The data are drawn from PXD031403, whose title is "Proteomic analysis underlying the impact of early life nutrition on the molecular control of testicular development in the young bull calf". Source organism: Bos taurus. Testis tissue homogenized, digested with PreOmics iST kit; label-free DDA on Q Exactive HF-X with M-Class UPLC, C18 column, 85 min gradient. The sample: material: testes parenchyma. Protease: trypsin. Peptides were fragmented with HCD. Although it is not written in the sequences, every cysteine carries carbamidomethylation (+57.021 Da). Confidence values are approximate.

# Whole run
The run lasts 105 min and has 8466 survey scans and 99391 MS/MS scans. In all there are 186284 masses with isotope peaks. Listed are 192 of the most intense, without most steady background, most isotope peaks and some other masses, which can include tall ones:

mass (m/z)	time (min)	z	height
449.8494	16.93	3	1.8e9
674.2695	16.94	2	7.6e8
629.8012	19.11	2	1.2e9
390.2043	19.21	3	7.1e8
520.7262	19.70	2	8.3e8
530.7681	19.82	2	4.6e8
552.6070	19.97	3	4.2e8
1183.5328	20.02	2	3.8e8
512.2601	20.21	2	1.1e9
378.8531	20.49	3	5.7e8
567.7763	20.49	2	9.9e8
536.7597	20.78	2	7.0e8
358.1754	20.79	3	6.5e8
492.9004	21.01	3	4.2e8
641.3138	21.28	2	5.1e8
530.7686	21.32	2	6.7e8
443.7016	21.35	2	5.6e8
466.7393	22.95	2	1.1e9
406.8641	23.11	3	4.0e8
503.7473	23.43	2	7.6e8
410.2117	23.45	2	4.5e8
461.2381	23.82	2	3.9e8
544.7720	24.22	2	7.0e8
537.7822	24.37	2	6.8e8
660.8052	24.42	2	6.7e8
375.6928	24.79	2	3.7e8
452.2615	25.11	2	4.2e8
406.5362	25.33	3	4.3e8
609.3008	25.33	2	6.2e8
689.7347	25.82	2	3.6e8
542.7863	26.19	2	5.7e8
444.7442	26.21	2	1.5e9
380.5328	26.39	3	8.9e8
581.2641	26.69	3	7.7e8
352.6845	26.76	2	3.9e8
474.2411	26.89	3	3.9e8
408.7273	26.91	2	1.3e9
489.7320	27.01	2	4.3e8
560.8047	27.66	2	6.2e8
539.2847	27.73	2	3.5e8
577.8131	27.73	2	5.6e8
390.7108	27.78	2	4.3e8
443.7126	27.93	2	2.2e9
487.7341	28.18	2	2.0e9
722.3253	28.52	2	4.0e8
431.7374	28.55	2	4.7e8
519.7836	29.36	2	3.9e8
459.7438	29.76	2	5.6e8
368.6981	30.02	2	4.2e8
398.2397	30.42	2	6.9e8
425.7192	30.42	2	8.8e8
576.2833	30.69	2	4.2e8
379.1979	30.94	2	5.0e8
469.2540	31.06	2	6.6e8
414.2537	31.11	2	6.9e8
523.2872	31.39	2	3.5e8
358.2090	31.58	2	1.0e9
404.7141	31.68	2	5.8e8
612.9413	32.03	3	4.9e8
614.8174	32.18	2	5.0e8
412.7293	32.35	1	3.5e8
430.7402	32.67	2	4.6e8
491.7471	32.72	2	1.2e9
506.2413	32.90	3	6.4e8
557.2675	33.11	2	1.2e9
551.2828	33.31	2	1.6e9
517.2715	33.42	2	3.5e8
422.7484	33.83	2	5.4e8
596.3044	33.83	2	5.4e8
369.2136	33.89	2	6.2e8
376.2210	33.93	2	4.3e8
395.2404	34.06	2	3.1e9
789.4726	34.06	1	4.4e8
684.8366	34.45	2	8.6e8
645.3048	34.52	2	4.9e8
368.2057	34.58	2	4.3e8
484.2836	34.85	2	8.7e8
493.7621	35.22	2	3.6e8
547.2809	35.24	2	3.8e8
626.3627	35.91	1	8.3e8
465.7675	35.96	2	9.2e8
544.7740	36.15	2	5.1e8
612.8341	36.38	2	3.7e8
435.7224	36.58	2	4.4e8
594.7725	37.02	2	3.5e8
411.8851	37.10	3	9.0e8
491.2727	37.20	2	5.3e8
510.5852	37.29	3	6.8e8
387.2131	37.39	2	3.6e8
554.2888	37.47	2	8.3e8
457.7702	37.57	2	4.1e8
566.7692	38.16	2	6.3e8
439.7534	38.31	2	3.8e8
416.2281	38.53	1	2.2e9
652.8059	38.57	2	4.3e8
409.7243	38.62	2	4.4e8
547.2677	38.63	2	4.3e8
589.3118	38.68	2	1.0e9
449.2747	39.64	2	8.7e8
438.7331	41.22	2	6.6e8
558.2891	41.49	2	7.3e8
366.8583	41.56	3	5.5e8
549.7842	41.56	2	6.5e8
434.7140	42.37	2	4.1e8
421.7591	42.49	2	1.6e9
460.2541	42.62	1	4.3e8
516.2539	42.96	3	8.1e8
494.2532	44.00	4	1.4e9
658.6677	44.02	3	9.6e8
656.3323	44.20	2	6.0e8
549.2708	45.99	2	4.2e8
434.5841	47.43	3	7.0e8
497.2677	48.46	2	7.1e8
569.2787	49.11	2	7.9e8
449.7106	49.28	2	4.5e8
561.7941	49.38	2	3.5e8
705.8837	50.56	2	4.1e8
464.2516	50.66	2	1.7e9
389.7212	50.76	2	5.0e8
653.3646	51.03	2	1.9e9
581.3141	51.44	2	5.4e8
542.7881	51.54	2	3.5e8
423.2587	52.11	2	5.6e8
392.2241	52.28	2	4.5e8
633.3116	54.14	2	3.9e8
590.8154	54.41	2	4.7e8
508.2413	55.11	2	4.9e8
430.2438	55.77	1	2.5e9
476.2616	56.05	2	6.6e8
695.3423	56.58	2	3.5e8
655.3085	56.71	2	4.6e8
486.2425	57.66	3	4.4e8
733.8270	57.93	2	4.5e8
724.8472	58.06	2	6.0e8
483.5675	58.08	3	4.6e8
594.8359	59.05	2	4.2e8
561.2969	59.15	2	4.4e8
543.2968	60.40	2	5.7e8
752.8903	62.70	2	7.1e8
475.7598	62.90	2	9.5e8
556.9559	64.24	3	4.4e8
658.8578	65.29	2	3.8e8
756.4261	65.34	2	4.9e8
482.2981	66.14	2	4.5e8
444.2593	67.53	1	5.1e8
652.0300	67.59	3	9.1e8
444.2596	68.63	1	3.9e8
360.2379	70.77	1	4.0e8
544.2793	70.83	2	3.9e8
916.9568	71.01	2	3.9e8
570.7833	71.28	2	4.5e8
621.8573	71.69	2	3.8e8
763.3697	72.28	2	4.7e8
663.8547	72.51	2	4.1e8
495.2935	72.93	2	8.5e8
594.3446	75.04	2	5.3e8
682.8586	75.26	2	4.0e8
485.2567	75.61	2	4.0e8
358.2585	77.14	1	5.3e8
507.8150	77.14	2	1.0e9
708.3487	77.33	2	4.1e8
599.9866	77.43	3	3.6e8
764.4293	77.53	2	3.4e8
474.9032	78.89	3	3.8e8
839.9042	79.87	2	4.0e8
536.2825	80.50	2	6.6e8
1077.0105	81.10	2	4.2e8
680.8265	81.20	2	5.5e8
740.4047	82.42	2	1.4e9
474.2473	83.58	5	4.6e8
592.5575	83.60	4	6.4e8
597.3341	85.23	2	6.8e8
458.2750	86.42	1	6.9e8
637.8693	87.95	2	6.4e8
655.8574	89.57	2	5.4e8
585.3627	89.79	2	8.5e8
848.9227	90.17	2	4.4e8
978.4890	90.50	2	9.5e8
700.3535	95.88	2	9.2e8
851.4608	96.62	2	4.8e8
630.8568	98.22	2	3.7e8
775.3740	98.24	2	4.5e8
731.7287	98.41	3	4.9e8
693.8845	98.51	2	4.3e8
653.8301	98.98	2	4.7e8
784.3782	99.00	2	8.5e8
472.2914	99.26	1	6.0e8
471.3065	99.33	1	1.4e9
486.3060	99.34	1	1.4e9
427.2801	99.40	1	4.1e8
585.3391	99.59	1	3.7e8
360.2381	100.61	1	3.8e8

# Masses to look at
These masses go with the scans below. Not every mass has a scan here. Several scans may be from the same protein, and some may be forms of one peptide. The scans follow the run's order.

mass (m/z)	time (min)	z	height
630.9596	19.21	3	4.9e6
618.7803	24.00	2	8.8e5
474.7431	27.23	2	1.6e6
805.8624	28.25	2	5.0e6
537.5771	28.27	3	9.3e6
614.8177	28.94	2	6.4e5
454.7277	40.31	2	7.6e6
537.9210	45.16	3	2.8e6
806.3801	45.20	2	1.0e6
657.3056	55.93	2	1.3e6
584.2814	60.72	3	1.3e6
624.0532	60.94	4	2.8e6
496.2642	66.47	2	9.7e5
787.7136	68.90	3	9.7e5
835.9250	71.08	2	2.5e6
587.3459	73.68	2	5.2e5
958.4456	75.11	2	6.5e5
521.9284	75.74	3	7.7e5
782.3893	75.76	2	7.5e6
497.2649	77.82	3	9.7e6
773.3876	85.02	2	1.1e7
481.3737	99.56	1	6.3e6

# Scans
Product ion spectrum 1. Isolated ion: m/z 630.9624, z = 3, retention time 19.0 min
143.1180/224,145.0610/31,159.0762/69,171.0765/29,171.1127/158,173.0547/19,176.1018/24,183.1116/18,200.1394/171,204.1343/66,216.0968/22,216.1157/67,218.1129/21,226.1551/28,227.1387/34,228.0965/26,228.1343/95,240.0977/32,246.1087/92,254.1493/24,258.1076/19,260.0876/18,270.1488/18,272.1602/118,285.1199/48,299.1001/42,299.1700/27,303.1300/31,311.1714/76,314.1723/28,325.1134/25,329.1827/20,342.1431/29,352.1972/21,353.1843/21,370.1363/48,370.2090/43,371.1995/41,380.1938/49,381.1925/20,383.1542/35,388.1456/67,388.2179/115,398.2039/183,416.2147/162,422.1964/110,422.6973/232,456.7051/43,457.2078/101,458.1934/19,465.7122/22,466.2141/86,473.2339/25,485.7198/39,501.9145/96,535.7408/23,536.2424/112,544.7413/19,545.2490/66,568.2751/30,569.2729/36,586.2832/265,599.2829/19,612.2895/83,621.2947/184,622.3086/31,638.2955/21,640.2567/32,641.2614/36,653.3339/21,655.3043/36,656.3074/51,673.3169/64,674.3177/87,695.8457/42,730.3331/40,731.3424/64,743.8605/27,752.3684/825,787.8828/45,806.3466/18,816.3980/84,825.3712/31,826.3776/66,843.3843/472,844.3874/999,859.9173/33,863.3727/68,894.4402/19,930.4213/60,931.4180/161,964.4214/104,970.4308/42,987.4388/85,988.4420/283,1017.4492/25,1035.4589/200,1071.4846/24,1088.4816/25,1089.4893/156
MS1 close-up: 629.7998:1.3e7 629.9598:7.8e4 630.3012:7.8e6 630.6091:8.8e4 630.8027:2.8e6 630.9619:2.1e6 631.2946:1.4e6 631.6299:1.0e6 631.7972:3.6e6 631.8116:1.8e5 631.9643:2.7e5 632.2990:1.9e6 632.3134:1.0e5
Annotation: no assignments
Top hit: none found

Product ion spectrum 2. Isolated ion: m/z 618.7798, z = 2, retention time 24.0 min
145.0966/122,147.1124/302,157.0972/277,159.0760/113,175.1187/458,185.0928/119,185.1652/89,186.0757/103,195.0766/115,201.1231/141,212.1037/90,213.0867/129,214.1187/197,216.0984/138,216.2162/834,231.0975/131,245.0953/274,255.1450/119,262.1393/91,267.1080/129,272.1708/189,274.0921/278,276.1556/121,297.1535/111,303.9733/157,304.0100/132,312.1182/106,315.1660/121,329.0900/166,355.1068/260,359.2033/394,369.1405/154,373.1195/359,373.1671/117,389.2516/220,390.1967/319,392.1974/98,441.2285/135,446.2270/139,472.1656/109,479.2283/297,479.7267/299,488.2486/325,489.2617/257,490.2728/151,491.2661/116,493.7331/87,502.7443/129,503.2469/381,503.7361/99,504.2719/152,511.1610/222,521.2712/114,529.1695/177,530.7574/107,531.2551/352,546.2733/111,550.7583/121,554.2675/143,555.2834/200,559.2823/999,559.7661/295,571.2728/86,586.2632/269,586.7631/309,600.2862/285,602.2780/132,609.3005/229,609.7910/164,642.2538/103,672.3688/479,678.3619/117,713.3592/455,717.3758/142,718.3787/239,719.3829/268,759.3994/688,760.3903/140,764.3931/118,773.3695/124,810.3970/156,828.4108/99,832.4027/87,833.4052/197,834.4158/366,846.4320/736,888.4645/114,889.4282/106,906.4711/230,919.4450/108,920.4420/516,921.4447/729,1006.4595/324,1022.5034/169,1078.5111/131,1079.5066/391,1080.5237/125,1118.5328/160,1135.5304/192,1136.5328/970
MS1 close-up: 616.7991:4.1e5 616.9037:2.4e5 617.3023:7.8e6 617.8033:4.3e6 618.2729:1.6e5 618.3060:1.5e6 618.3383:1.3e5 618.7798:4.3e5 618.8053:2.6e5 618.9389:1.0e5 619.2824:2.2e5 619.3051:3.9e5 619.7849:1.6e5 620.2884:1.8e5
Annotation: y_1 +R = 175.12 | y_2 +P = 272.17 | y_3 +S = 359.20 | y_4 +E = 488.25 | y_5 +A = 559.28 | y_6 +L = 672.37 | y_7 +S = 759.40 | y_8 +S = 846.43 | y_9 +C = 1006.46 | y_9(2+) = 503.74 | b_2 +ET = 231.10 | y_2-NH3 = 255.15 | y_8-H2O = 828.41 | b_2-H2O = 213.09 | b_3-H2O = 373.12
Top hit: ETCSSLAESPR [99%]
Source protein: Enhancer of mRNA-decapping protein 4 (EDC4, E1BJH1)
Probable co-eluting peptide: VGGTSDVEVNEK [z=2] - y_1 = 147.11 | b_2 = 157.10 | b_3 = 214.12 | y_2 = 276.16 | b_4 = 315.17 | y_3 = 390.20 | y_6 = 717.38 | y_7 = 832.40

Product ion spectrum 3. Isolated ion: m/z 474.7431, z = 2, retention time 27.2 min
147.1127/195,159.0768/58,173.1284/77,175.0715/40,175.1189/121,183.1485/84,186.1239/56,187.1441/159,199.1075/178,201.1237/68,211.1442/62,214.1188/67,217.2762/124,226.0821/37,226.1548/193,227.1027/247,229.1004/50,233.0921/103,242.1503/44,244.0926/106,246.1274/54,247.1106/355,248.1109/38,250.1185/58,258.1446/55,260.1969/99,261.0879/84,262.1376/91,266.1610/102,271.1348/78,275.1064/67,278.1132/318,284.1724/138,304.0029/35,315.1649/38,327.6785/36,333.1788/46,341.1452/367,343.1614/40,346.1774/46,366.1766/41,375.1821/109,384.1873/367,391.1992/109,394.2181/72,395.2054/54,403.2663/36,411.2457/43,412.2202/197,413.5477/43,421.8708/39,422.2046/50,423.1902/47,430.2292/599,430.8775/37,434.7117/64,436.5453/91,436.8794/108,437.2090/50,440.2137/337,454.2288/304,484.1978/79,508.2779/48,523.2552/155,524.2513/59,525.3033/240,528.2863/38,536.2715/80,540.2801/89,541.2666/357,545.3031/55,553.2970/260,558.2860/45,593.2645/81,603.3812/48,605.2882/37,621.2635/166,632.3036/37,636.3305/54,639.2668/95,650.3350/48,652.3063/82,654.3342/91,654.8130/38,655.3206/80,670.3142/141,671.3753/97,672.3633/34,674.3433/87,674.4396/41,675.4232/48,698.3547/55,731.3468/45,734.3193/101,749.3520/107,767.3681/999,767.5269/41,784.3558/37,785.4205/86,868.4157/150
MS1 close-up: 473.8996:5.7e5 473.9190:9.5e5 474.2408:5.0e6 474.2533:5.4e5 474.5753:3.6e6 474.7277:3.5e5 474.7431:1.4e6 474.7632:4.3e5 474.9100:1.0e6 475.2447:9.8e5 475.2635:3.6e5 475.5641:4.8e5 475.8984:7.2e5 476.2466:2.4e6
Annotation: y_3 +KGE = 333.18 | y_4 +P = 430.23 | y_5 +Q = 558.29 | y_6 +L = 671.38 | y_7 +N = 785.42 | b_2 +YN = 278.11 | b_3 +L = 391.20 | y_3-H2O = 315.16 | y_4-H2O = 412.22 | y_5-H2O = 540.28 | y_5-NH3 = 541.27 | y_5-NH3(2+) = 271.13 | y_6-NH3(2+) = 327.68 | b_2-NH3 = 261.09 | a_2 = 250.12
Top hit: YNLQPKGE [99%]
Source protein: PGM2 protein (PGM2, A6QQ11)

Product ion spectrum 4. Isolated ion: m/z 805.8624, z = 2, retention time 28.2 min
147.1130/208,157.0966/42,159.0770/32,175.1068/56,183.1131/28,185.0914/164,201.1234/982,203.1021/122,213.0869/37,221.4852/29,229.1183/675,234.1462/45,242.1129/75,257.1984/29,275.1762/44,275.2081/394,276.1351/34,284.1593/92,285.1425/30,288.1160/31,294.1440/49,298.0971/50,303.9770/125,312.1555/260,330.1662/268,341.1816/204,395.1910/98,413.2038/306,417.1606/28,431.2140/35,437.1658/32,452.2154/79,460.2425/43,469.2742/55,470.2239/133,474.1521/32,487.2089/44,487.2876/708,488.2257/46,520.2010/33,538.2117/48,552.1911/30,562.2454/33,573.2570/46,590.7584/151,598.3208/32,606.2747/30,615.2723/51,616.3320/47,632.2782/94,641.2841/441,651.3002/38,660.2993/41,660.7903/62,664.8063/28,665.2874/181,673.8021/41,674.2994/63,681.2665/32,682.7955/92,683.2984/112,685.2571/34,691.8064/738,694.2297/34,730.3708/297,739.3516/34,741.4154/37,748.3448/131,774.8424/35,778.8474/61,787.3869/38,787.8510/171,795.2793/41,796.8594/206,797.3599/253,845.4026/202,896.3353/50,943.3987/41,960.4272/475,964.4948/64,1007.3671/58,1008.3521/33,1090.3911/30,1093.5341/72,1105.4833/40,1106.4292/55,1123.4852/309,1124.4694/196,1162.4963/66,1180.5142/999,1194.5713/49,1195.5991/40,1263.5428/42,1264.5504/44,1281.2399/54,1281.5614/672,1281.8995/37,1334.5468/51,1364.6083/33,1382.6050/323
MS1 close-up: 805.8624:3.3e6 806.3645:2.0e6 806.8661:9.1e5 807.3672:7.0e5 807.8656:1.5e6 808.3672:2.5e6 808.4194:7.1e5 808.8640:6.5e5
Annotation: y_1 +K = 147.11 | y_2 +K = 275.21 | y_4 +PD = 487.29 | y_5 +E = 616.33 | y_6 +N = 730.37 | y_7 +D = 845.40 | y_8 +D = 960.43 | y_9 +Y = 1123.49 | y_9(2+) = 562.25 | y_10 +G = 1180.51 | y_10(2+) = 590.76 | y_11 +T = 1281.56 | y_11(2+) = 641.28 | y_12 +T = 1382.61 | y_12(2+) = 691.81 | y_13(2+) +L = 748.34 | b_2 +DL = 229.12 | b_3 +T = 330.17 | b_4 +T = 431.21 | b_6 +GY = 651.30 | y_2-H2O = 257.20 | y_4-H2O = 469.27 | y_5-H2O = 598.32 | y_8-NH3 = 943.40 | y_9-H2O = 1105.48 | y_10-H2O = 1162.50 | y_11-H2O = 1263.54 | y_11-H2O(2+) = 632.28 | y_12-H2O = 1364.61 | y_12-H2O(2+) = 682.80 | y_12-NH3(2+) = 683.30 | y_13-H2O(2+) = 739.35 | b_3-H2O = 312.16 | b_4-H2O = 413.20 | b_5-H2O = 470.22 | b_10-H2O = 1106.43 | a_2 = 201.12 | prec-H2O(2+) = 796.86 | internal-TG = 159.08 | internal-TT-CO = 175.11 | internal-PD-CO = 185.09 | internal-TT = 203.10 | internal-PD = 213.09 | internal-PDK = 341.18 | internal-TGYD = 437.17 | prec-H2O(2+) M+1 = 797.36 | y_11-H2O M+1 = 1264.55
Top hit: DLTTGYDDNEPDKK [99%]
Source protein: PGM2 protein (PGM2, A6QQ11)

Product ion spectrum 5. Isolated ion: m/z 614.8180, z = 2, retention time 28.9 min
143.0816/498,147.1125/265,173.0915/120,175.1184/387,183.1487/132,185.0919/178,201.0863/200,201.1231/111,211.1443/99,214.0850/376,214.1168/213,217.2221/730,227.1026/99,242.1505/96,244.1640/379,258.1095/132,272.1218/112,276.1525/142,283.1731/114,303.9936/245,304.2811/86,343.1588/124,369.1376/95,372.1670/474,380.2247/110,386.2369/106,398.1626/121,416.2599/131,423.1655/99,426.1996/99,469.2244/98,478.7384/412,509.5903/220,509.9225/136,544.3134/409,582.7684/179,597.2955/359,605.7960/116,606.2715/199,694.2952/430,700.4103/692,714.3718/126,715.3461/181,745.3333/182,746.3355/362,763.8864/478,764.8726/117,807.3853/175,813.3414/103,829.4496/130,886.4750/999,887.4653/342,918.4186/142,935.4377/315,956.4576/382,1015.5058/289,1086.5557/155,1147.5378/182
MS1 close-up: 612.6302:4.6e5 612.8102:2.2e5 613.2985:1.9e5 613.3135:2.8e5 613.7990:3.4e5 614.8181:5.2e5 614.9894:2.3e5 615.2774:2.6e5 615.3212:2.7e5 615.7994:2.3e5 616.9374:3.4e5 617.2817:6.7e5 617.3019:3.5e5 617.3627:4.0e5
Annotation: y_1 +R = 175.12 | y_3 +QL = 416.26 | y_4 +Q = 544.31 | y_6 +GV = 700.41 | y_7 +E = 829.45 | y_8 +G = 886.48 | y_9 +E = 1015.51 | y_10 +A = 1086.56 | b_2 +AA = 143.08 | b_3 +A = 214.12 | b_4 +E = 343.16 | internal-AEG = 258.11 | internal-AAE = 272.12
Top hit: AAAEGEGVQQLR [99%]
Source protein: Collagen type XXVI alpha 1 chain (COL26A1, E1BKJ9)

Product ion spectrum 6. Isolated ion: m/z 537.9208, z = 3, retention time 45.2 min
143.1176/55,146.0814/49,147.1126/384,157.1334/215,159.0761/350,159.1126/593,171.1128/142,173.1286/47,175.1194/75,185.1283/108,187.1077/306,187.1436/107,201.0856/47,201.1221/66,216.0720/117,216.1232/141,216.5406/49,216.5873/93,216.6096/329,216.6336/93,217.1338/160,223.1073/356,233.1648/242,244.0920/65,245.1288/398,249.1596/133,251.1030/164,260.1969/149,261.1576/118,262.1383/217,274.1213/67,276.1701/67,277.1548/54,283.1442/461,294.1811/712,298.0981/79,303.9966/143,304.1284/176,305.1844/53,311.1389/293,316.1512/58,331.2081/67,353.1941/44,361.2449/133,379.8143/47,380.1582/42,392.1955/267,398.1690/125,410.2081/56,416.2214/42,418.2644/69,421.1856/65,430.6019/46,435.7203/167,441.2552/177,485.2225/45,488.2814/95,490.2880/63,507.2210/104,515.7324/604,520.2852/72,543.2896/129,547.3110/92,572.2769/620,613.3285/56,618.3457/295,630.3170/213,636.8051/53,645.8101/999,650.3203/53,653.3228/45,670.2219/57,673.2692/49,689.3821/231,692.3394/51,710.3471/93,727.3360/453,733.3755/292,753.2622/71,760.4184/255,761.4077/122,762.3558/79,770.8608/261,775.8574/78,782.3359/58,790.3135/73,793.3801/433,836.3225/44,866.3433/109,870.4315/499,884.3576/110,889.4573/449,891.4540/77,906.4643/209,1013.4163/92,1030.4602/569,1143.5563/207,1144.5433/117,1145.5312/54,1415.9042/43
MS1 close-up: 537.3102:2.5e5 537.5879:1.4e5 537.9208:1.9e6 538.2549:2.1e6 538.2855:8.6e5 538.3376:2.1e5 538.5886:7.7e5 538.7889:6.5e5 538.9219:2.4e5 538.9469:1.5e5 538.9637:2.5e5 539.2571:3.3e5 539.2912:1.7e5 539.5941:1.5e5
Annotation: y_1 +K = 147.11 | y_2 +I = 260.20 | y_3 +T = 361.24 | y_4 +E = 490.29 | y_5 +Q = 618.35 | y_6 +D = 733.38 | y_7 +H = 870.43 | y_7(2+) = 435.72 | y_8 +C = 1030.46 | y_8(2+) = 515.73 | y_9 +I = 1143.56 | y_9(2+) = 572.28 | y_10(2+) +F = 645.81 | y_11(2+) +Y = 727.34 | y_12(2+) +S = 770.86 | b_2 +AS = 159.08 | y_8-NH3(2+) = 507.22 | y_10-H2O(2+) = 636.81 | b_3-H2O = 304.13 | internal-SYF-H2O = 380.16 | internal-SYF = 398.17
Top hit: ASYFICHDQETIK [99%]
Source protein: PGM2 protein (PGM2, A6QQ11)
Probable co-eluting peptide: SVEAAAELSAK [z=2] - b_2 = 187.11 | y_3 = 305.18 | b_3 = 316.15 | y_4 = 418.26 | y_5 = 547.31 | y_7 = 689.38 | y_8 = 760.42 | y_9 = 889.46

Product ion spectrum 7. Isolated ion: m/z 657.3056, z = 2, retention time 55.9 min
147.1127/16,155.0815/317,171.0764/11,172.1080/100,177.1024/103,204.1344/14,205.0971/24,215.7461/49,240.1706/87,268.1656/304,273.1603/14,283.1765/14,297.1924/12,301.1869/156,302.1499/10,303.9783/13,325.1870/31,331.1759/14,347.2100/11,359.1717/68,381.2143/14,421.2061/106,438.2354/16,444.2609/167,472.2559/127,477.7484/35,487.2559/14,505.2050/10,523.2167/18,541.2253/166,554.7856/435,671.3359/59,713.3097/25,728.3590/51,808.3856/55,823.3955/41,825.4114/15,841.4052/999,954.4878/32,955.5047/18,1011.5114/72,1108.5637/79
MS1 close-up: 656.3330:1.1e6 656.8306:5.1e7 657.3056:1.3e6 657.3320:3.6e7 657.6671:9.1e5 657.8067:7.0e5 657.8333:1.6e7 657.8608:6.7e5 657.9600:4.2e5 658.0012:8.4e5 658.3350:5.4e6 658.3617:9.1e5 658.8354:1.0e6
Annotation: no assignments
Top hit: none found

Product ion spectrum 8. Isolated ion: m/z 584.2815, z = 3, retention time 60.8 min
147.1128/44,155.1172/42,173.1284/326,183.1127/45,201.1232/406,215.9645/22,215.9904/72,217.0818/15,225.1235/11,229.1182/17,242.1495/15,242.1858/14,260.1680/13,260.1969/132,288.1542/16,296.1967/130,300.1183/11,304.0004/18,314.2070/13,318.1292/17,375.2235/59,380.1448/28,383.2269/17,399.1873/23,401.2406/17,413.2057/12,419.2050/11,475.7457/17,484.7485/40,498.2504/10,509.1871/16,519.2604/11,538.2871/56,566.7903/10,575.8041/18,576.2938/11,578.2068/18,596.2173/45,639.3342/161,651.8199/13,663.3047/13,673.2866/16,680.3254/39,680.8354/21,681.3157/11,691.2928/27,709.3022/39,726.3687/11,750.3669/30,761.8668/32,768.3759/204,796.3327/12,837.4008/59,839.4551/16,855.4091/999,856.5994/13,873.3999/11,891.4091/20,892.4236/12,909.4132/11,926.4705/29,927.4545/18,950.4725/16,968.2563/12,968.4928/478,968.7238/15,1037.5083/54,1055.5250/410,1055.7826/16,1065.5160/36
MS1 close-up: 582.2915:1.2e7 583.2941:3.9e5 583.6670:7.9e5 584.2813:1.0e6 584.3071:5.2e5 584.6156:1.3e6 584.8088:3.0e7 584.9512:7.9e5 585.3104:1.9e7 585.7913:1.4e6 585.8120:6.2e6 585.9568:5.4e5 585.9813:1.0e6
Annotation: y_3 +WHR = 498.25 | y_5 +VE = 726.37 | y_6 +L = 839.46 | y_10(2+) = 651.82 | y_11(2+) +G = 680.33 | y_12(2+) +Y = 761.87 | b_2 +DL = 229.12 | a_2 = 201.12
Top hit: DLYGPDNHLVEWHR [90%]
Source protein: SWI/SNF-related matrix-associated actin-dependent regulator of chromatin subfamily D member 1 (SMARCD1, Q2TBN1)
Probable co-eluting peptide: LSISETYDLK [z=2] - y_1 = 147.11 | y_2 = 260.20 | b_3 = 314.21 | y_3 = 375.22 | b_4 = 401.24 | y_4 = 538.29 | y_5 = 639.33 | y_6 = 768.38 | y_7 = 855.41 | b_8 = 909.41 | y_8 = 968.49 | y_9 = 1055.53

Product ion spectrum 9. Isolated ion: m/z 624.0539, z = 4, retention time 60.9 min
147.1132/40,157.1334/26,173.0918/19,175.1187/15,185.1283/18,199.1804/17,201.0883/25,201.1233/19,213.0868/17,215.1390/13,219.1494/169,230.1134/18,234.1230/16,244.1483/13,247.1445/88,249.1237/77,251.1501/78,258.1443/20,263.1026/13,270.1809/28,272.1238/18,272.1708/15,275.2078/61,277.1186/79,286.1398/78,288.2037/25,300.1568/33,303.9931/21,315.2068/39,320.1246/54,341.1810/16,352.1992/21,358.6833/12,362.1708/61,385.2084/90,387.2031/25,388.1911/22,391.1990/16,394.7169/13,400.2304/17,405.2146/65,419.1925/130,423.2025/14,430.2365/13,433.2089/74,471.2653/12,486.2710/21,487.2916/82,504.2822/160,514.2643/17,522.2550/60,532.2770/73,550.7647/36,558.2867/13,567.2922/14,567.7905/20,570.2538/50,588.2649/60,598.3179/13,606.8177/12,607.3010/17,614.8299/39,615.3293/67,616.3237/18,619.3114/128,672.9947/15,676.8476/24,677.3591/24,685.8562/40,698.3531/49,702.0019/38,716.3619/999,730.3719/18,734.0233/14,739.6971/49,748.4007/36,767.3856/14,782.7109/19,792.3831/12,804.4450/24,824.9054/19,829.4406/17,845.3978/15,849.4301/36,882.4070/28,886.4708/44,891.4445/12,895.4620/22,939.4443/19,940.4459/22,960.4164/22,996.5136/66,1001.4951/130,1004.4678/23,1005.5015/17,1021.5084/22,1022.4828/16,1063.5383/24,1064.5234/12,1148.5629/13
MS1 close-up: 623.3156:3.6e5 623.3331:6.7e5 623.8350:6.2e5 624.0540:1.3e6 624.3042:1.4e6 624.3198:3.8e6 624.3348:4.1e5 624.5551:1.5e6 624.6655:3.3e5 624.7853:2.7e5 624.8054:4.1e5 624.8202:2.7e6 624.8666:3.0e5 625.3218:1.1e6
Against scan 4, the neutral mass is about 882.48 Da heavier. Recurring here: scan 4's y_1, y_2, y_4, y_5, y_6, y_7 and y_8.
Annotation: y_1 +K = 147.11 | y_2 +K = 275.21 | y_4 +PD = 487.29 | y_4(2+) = 244.15 | y_5 +E = 616.32 | y_6 +N = 730.37 | y_7 +D = 845.40 | y_7(2+) = 423.20 | y_8 +D = 960.42 | y_16(2+) = 940.45 | y_17(3+) +H = 672.99 | y_19(3+) +IS = 739.70 | y_20(3+) +E = 782.71 | b_2 +FE = 277.12 | b_10(2+) = 606.82 | b_12(2+) +TG = 685.86 | b_13(2+) +Y = 767.39 | b_14(2+) +D = 824.91 | b_15(2+) +D = 882.41 | b_16(2+) +N = 939.44 | b_18(3+) +EP = 702.00 | y_5-H2O = 598.32 | y_5-NH3(2+) = 300.16 | b_12-H2O(2+) = 676.85 | a_2 = 249.12
Top hit: FEISHIRDLTTGYDDNEPDKK [99%]
Source protein: PGM2 protein (PGM2, A6QQ11)
Probable co-eluting peptide: VFDGIPPPYDK [z=2] - b_2 = 247.14 | b_3 = 362.17 | b_4 = 419.19 | y_4 = 522.26 | b_5 = 532.28 | y_5 = 619.31 | y_6 = 716.36 | y_7 = 829.44 | y_8 = 886.47 | y_9 = 1001.50 | y_10 = 1148.56

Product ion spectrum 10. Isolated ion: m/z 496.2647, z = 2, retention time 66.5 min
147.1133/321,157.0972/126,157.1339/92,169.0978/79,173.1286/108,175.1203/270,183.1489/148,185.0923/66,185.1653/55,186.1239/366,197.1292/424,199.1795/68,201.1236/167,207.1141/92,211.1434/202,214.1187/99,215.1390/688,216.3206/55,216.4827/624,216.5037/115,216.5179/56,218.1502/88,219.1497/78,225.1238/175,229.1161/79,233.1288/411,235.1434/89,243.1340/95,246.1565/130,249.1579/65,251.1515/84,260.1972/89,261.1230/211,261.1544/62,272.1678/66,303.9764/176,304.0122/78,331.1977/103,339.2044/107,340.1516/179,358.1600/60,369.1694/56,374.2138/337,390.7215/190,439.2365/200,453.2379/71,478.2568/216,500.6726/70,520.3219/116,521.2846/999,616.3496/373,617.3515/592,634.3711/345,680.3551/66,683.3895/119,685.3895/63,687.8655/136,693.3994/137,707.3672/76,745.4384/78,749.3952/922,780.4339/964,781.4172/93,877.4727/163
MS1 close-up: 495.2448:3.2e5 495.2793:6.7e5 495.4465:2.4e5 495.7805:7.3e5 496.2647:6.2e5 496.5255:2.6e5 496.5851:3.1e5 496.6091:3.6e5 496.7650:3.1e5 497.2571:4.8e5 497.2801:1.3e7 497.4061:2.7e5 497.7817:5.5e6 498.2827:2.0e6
Annotation: y_1 +R = 175.12 | y_2 +A = 246.16 | y_3 +Q = 374.21 | y_4 +F = 521.28 | y_5 +L = 634.37 | y_6 +D = 749.40 | b_2 +EI = 243.13 | b_3 +D = 358.16 | y_5-NH3 = 617.35 | b_2-H2O = 225.12 | b_3-H2O = 340.15 | b_4-H2O = 453.24 | a_2 = 215.14
Top hit: EIDLFQAR [99%]
Source protein: TGF-beta-activated kinase 1 and MAP3K7-binding protein 2 (TAB2, E1B7Z0)

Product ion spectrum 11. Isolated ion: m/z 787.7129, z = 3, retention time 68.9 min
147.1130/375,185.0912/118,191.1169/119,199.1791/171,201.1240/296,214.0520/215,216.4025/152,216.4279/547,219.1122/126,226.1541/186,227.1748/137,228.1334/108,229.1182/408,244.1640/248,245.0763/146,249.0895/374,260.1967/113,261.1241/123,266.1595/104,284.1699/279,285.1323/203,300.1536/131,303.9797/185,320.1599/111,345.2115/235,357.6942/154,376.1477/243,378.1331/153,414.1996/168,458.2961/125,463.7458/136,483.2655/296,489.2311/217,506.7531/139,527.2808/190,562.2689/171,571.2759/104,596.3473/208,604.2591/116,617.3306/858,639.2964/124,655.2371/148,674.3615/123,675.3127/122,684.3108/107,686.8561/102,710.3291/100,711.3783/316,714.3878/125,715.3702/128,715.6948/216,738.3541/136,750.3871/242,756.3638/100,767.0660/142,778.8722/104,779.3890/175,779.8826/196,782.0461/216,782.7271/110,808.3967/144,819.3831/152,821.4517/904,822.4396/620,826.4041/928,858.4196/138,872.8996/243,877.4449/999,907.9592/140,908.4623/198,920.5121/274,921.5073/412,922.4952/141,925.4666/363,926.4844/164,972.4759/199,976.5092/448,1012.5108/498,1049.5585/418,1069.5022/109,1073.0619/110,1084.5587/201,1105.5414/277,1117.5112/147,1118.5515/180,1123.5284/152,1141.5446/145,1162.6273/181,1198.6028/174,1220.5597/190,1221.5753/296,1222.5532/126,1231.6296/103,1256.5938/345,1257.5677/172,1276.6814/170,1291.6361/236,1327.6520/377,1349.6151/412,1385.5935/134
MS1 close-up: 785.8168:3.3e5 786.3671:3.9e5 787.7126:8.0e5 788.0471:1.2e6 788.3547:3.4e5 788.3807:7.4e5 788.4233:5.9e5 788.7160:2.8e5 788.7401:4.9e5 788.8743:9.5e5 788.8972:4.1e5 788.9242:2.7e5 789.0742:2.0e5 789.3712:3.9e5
Annotation: y_1 +K = 147.11 | y_2 +H = 284.17 | y_4 +AQ = 483.27 | y_5 +L = 596.35 | y_6 +D = 711.38 | y_7 +D = 826.40 | y_8 +V = 925.47 | y_9 +S = 1012.51 | y_9(2+) = 506.75 | y_10 +E = 1141.54 | y_10(2+) = 571.28 | y_11 +D = 1256.59 | y_12 +E = 1385.59 | y_15(2+) +PYV = 872.90 | b_2 +KP = 226.15 | b_5 +DYL = 617.33 | b_6 +P = 714.39 | b_6(2+) = 357.69 | b_7 +Y = 877.44 | b_8 +V = 976.51 | b_9 +E = 1105.54 | b_10 +D = 1220.56 | b_11 +E = 1349.62 | b_11(2+) = 675.31 | y_2-H2O = 266.16 | y_7-H2O = 808.40 | y_8-NH3 = 908.46 | y_10-H2O = 1123.53 | y_10-H2O(2+) = 562.27 | y_12-H2O(2+) = 684.31 | b_12-NH3(2+) = 710.33 | prec-NH3(3+) = 782.05 | internal-DLA = 300.15 | internal-PDY = 376.15 | internal-PDYL = 489.23 | internal-PYVED = 604.26
Top hit: KPDYLPYVEDESVDDLAQHK [99%]
Source protein: Spliceosome associated factor 1, recruiter of U4/U6.U5 tri-snRNP (SART1, F1MZ21)

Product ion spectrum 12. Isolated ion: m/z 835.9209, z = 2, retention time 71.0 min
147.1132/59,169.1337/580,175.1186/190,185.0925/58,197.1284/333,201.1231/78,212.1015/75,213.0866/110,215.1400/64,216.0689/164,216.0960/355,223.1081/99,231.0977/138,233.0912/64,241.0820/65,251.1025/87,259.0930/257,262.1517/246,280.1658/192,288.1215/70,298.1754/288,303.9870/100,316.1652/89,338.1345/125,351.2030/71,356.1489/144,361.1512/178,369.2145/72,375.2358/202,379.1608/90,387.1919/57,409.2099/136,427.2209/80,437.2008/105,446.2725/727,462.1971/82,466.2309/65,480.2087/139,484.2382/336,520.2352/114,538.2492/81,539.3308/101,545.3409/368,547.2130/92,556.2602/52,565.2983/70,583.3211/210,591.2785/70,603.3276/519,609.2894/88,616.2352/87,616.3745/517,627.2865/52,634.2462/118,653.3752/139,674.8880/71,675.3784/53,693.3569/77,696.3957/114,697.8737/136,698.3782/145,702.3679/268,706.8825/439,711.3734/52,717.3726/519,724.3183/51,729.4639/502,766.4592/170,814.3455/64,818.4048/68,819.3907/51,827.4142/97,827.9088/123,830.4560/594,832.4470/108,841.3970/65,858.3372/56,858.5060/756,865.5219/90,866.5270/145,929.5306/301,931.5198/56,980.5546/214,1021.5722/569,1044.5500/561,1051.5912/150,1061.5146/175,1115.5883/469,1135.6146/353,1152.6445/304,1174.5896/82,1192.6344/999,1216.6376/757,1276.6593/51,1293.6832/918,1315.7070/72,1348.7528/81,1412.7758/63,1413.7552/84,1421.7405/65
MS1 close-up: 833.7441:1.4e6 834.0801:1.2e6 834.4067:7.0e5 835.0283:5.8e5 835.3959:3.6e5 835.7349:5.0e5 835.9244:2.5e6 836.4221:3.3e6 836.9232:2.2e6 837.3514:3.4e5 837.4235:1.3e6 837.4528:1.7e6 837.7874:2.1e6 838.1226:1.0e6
Annotation: y_1 +R = 175.12 | y_5 = 603.33 | y_6 +N = 717.37 | y_7 +I = 830.46 | y_8 +V = 929.53 | y_9 +D = 1044.55 | y_10 +A = 1115.59 | y_11 +T = 1216.64 | y_12 +V = 1315.71 | y_13 +P = 1412.78 | y_13(2+) = 706.88 | b_2 +EE = 259.09 | b_3 +P = 356.15 | b_5 +VT = 556.26 | b_8 +ADV = 841.40 | y_5-CH4SO = 539.33 | y_6-CH4SO = 653.38 | y_7-CH4SO = 766.46 | y_8-CH4SO = 865.52 | y_9-CH4SO = 980.55 | y_10-CH4SO = 1051.59 | y_11-CH4SO = 1152.64 | y_13-CH4SO = 1348.75 | y_13-CH4SO(2+) = 674.89 | y_13-H2O(2+) = 697.87 | y_13-NH3(2+) = 698.38 | b_2-H2O = 241.08 | b_3-H2O = 338.13 | b_4-H2O = 437.20 | b_5-H2O = 538.25 | b_6-H2O = 609.29 | b_7-H2O = 724.32 | a_2 = 231.10 | prec-NH3(2+) = 827.41 | internal-PVT-H2O = 280.17 | internal-TAD = 288.12 | internal-PVT = 298.18 | internal-PVTA = 369.21 | internal-EPVT = 427.22 | internal-PVTAD = 484.24 | prec-NH3(2+) M+1 = 827.91
Top hit: EEPVTADVINPM(ox)ALR [90%]
Source protein: Spliceosome associated factor 1, recruiter of U4/U6.U5 tri-snRNP (SART1, F1MZ21)
Probable co-eluting peptide: YSQTGNYELAVALSR [z=2] - b_2 = 251.10 | y_2 = 262.15 | y_3 = 375.24 | b_3 = 379.16 | y_4 = 446.27 | b_4 = 480.21 | y_5 = 545.34 | y_6 = 616.37 | y_7 = 729.46 | y_8 = 858.51 | y_9 = 1021.57 | y_10 = 1135.61 | y_11 = 1192.63 | y_12 = 1293.68 | y_13 = 1421.74

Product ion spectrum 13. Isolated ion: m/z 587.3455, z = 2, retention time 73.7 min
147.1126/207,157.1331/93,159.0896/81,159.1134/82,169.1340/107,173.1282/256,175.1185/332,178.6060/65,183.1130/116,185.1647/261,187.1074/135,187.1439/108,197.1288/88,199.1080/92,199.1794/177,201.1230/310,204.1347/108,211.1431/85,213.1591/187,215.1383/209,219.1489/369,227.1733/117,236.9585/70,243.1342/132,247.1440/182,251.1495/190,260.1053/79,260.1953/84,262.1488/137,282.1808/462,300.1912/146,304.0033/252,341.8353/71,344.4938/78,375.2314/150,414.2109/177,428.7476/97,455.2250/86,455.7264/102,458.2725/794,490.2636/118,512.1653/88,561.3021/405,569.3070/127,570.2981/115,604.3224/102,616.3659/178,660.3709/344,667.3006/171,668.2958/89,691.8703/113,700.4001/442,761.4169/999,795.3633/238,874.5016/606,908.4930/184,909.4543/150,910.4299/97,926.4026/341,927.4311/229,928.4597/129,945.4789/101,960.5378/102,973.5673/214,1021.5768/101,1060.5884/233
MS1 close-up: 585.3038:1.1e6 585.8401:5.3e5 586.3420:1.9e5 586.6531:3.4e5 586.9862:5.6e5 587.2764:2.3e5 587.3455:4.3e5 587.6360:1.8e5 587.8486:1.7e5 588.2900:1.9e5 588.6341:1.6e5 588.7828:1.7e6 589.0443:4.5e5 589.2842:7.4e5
Annotation: y_1 +R = 175.12 | y_3 +TV = 375.23 | y_4 +D = 490.26 | y_5 +A = 561.30 | y_6 +V = 660.37 | y_7 +T = 761.42 | y_8 +L = 874.50 | y_9 +V = 973.57 | y_10 +S = 1060.59 | b_2 +IS = 201.12 | b_3 +V = 300.19 | y_8-H2O(2+) = 428.75 | b_2-H2O = 183.11 | b_3-H2O = 282.18 | a_2 = 173.13
Top hit: ISVLTVADTVR [99%]
Source protein: VWFA and cache domain-containing protein 1 (CACHD1, F1N4N7)

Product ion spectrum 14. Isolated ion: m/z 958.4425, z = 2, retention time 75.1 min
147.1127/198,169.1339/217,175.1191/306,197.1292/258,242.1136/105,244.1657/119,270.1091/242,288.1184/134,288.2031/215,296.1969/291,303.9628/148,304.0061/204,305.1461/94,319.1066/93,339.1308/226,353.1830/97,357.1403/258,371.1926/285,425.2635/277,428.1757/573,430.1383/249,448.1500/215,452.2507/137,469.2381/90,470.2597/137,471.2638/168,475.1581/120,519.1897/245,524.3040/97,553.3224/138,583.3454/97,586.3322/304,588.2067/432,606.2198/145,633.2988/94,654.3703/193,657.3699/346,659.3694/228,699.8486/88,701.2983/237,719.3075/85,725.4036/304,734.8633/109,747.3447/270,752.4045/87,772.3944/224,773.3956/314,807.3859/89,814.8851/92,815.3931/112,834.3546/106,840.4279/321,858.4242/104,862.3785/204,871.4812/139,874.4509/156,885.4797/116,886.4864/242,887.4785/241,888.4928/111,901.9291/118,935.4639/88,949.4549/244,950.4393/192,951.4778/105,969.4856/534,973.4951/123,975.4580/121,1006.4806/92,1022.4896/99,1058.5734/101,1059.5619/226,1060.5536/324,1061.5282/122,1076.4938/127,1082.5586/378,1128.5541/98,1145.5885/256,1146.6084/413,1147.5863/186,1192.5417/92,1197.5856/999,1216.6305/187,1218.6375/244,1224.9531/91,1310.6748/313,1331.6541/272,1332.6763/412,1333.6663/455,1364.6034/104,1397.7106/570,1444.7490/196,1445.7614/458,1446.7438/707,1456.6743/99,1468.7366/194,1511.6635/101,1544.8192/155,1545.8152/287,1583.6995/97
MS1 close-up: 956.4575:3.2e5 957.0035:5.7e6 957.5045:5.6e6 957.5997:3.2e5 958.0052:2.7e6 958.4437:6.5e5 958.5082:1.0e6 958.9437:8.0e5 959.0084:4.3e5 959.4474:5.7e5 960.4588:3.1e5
Annotation: y_1 +R = 175.12 | y_2 +L = 288.20 | y_3 +H = 425.26 | y_4 +Q = 553.32 | y_5 +T = 654.37 | y_6 +A = 725.40 | y_7 +D = 840.43 | y_8 +E = 969.49 | y_9 +I = 1082.56 | y_10 +D = 1197.59 | y_11 +I = 1310.67 | y_12 +S = 1397.71 | y_13 +A = 1468.74 | y_13(2+) = 734.86 | y_14(2+) +C = 814.89 | y_16(2+) +SS = 901.93 | b_3 +(ac)-ASS = 288.12 | b_4 +C = 448.15 | b_5 +A = 519.19 | b_6 +S = 606.22 | b_7 +I = 719.31 | y_8-H2O = 951.48 | b_3-H2O = 270.11 | b_4-H2O = 430.14 | b_6-H2O = 588.21 | b_7-H2O = 701.30 | b_16-H2O(2+) = 862.38 | prec-H2O(2+) = 949.45 | internal-SCA = 319.11 | y_14(2+) M+1 = 815.39
Top hit: (ac)-ASSCASIDIEDATQHLR [99%]
Source protein: Enhancer of mRNA-decapping protein 4 (EDC4, E1BJH1)
Probable co-eluting peptide: SSPVVIDASTAIDAPSNLR [z=2] - b_4 = 371.19 | b_5 = 470.26 | b_6 = 583.35 | y_5 = 586.33 | y_6 = 657.37 | y_7 = 772.39 | y_8 = 885.48

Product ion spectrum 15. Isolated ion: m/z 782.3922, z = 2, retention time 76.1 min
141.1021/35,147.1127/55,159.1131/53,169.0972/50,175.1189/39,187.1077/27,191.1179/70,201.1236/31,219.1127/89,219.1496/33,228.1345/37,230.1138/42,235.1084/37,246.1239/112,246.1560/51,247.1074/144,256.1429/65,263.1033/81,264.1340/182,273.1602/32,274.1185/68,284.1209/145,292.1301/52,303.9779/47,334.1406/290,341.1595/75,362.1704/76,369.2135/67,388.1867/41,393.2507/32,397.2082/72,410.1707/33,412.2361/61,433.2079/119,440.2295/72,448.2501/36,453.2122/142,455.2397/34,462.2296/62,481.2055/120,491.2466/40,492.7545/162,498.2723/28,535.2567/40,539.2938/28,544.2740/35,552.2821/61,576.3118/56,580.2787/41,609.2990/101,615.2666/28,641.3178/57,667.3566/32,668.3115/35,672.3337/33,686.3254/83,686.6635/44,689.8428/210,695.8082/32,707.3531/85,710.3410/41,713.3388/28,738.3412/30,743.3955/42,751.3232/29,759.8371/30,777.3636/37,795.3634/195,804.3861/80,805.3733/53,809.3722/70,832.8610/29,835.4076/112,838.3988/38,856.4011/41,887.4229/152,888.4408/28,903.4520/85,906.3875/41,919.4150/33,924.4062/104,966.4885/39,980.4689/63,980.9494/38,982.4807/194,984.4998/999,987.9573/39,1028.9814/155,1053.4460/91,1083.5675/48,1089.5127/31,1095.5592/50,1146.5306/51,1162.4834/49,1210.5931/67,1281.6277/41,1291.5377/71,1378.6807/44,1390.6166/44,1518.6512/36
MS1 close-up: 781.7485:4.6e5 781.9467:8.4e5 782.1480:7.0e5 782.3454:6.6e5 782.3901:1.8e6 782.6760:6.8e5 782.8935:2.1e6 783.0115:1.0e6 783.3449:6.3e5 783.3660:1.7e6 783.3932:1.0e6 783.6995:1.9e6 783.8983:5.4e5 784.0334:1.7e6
Annotation: y_1 +K = 147.11 | y_4 +SEQ = 491.25 | y_9 = 984.50 | y_9(2+) = 492.75 | y_10 +V = 1083.57 | b_2 +AF = 219.11 | b_3 +D = 334.14 | b_4 +F = 481.21 | b_5 +V = 580.28 | y_9-H2O = 966.49 | a_2 = 191.12 | a_4 = 453.21 | a_5 = 552.28 | internal-DFV = 362.17 | internal-PEAV = 397.21 | internal-FDF = 410.17
Top hit: AFDFVPPEAVSEQK [90%]
Source protein: PGM2 protein (PGM2, A6QQ11)
Probable co-eluting peptide: AFVHWYVGEGM(ox)EEGEFSEAR [z=3] - y_1 = 175.12 | y_2 = 246.16 | b_4 = 455.24 | y_4 = 462.23 | y_5 = 609.30 | b_5 = 641.32 | y_6 = 738.34 | y_7 = 795.36 | b_6 = 804.39 | b_7 = 903.45 | y_8 = 924.41 | y_9 = 1053.45 | b_9 = 1089.51 | b_10 = 1146.53

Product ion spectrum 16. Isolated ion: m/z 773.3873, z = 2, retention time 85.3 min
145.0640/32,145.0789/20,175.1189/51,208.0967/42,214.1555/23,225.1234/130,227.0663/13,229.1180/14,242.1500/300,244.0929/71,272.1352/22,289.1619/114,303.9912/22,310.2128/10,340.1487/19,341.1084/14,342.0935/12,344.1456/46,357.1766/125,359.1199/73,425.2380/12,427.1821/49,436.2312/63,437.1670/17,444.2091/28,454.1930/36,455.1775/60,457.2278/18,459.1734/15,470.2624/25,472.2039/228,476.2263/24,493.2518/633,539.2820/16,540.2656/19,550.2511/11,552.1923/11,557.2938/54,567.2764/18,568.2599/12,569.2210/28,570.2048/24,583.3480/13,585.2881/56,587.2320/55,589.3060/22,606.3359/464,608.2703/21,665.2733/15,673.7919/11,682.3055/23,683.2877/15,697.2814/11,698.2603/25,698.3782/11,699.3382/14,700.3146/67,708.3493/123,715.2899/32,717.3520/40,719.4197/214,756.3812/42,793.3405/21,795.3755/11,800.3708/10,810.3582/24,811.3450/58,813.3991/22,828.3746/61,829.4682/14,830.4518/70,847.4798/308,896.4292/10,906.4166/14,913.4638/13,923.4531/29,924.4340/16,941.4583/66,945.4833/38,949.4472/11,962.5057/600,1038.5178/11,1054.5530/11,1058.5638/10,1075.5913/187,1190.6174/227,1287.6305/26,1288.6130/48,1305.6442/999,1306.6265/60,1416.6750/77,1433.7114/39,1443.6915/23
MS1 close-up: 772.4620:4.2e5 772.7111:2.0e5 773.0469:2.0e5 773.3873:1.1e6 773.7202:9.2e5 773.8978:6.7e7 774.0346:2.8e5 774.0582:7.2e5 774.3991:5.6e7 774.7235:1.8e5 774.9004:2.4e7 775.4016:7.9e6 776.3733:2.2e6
Annotation: b_2 +LQ = 242.15 | b_4 +EV = 470.26 | b_5 +D = 585.29 | b_6 +L = 698.38 | b_9 +EVQ = 1054.55 | b_2-NH3 = 225.12 | b_5-H2O = 567.28 | b_5-NH3 = 568.26 | a_2 = 214.16 | a_5 = 557.29
Top hit: LQEVDLEVQSEEK [55%]
Source protein: Duodenase-1 (BDMD1, P80219), if the peptide is right
Probable co-eluting peptide: IQDDIDQIIGFNR [z=2] - y_1 = 175.12 | y_2 = 289.16 | b_3 = 357.18 | y_3 = 436.23 | b_4 = 472.20 | y_4 = 493.25 | y_5 = 606.34 | b_6 = 700.31 | y_6 = 719.42 | b_7 = 828.37 | y_7 = 847.48 | b_8 = 941.46 | y_8 = 962.51 | y_9 = 1075.59 | y_10 = 1190.62 | y_11 = 1305.64 | y_12 = 1433.71

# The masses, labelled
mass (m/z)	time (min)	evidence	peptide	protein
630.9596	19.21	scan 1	unlabelled	-
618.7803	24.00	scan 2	ETCSSLAESPR	EDC4
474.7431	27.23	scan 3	YNLQPKGE	PGM2
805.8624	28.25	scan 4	DLTTGYDDNEPDKK	PGM2
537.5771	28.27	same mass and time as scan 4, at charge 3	DLTTGYDDNEPDKK	PGM2
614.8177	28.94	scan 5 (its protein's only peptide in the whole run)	AAAEGEGVQQLR	COL26A1 (rests on one peptide)
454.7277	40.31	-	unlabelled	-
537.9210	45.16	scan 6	ASYFICHDQETIK	PGM2
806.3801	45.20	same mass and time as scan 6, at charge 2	ASYFICHDQETIK	PGM2
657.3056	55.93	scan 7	unlabelled	-
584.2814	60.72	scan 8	DLYGPDNHLVEWHR	SMARCD1
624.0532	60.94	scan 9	FEISHIRDLTTGYDDNEPDKK	PGM2
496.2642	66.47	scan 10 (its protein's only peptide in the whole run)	EIDLFQAR	TAB2 (rests on one peptide)
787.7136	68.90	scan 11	KPDYLPYVEDESVDDLAQHK	SART1
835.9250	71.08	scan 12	EEPVTADVINPM(ox)ALR	SART1
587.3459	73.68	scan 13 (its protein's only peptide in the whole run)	ISVLTVADTVR	CACHD1 (rests on one peptide)
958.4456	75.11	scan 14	(ac)-ASSCASIDIEDATQHLR	EDC4
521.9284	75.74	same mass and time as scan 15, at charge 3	AFDFVPPEAVSEQK	PGM2
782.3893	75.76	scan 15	AFDFVPPEAVSEQK	PGM2
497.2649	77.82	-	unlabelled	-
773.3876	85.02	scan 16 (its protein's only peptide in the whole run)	LQEVDLEVQSEEK (uncertain)	BDMD1, if the peptide is right (rests on one peptide)
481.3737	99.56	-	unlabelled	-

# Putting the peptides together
- Scans 2 and 14: 2 peptides of Enhancer of mRNA-decapping protein 4 (EDC4, E1BJH1). These scans cover residues 2-18 and 835-845 of its 1400 residues.
- Scans 3, 4, 6, 9 and 15: 5 peptides of PGM2 protein (PGM2, A6QQ11). These scans cover residues 284-297, 494-506, 528-548 and 620-627 of its 627 residues.
- Scans 11 and 12: 2 peptides of Spliceosome associated factor 1, recruiter of U4/U6.U5 tri-snRNP (SART1, F1MZ21). These scans cover residues 148-162 and 310-329 of its 802 residues.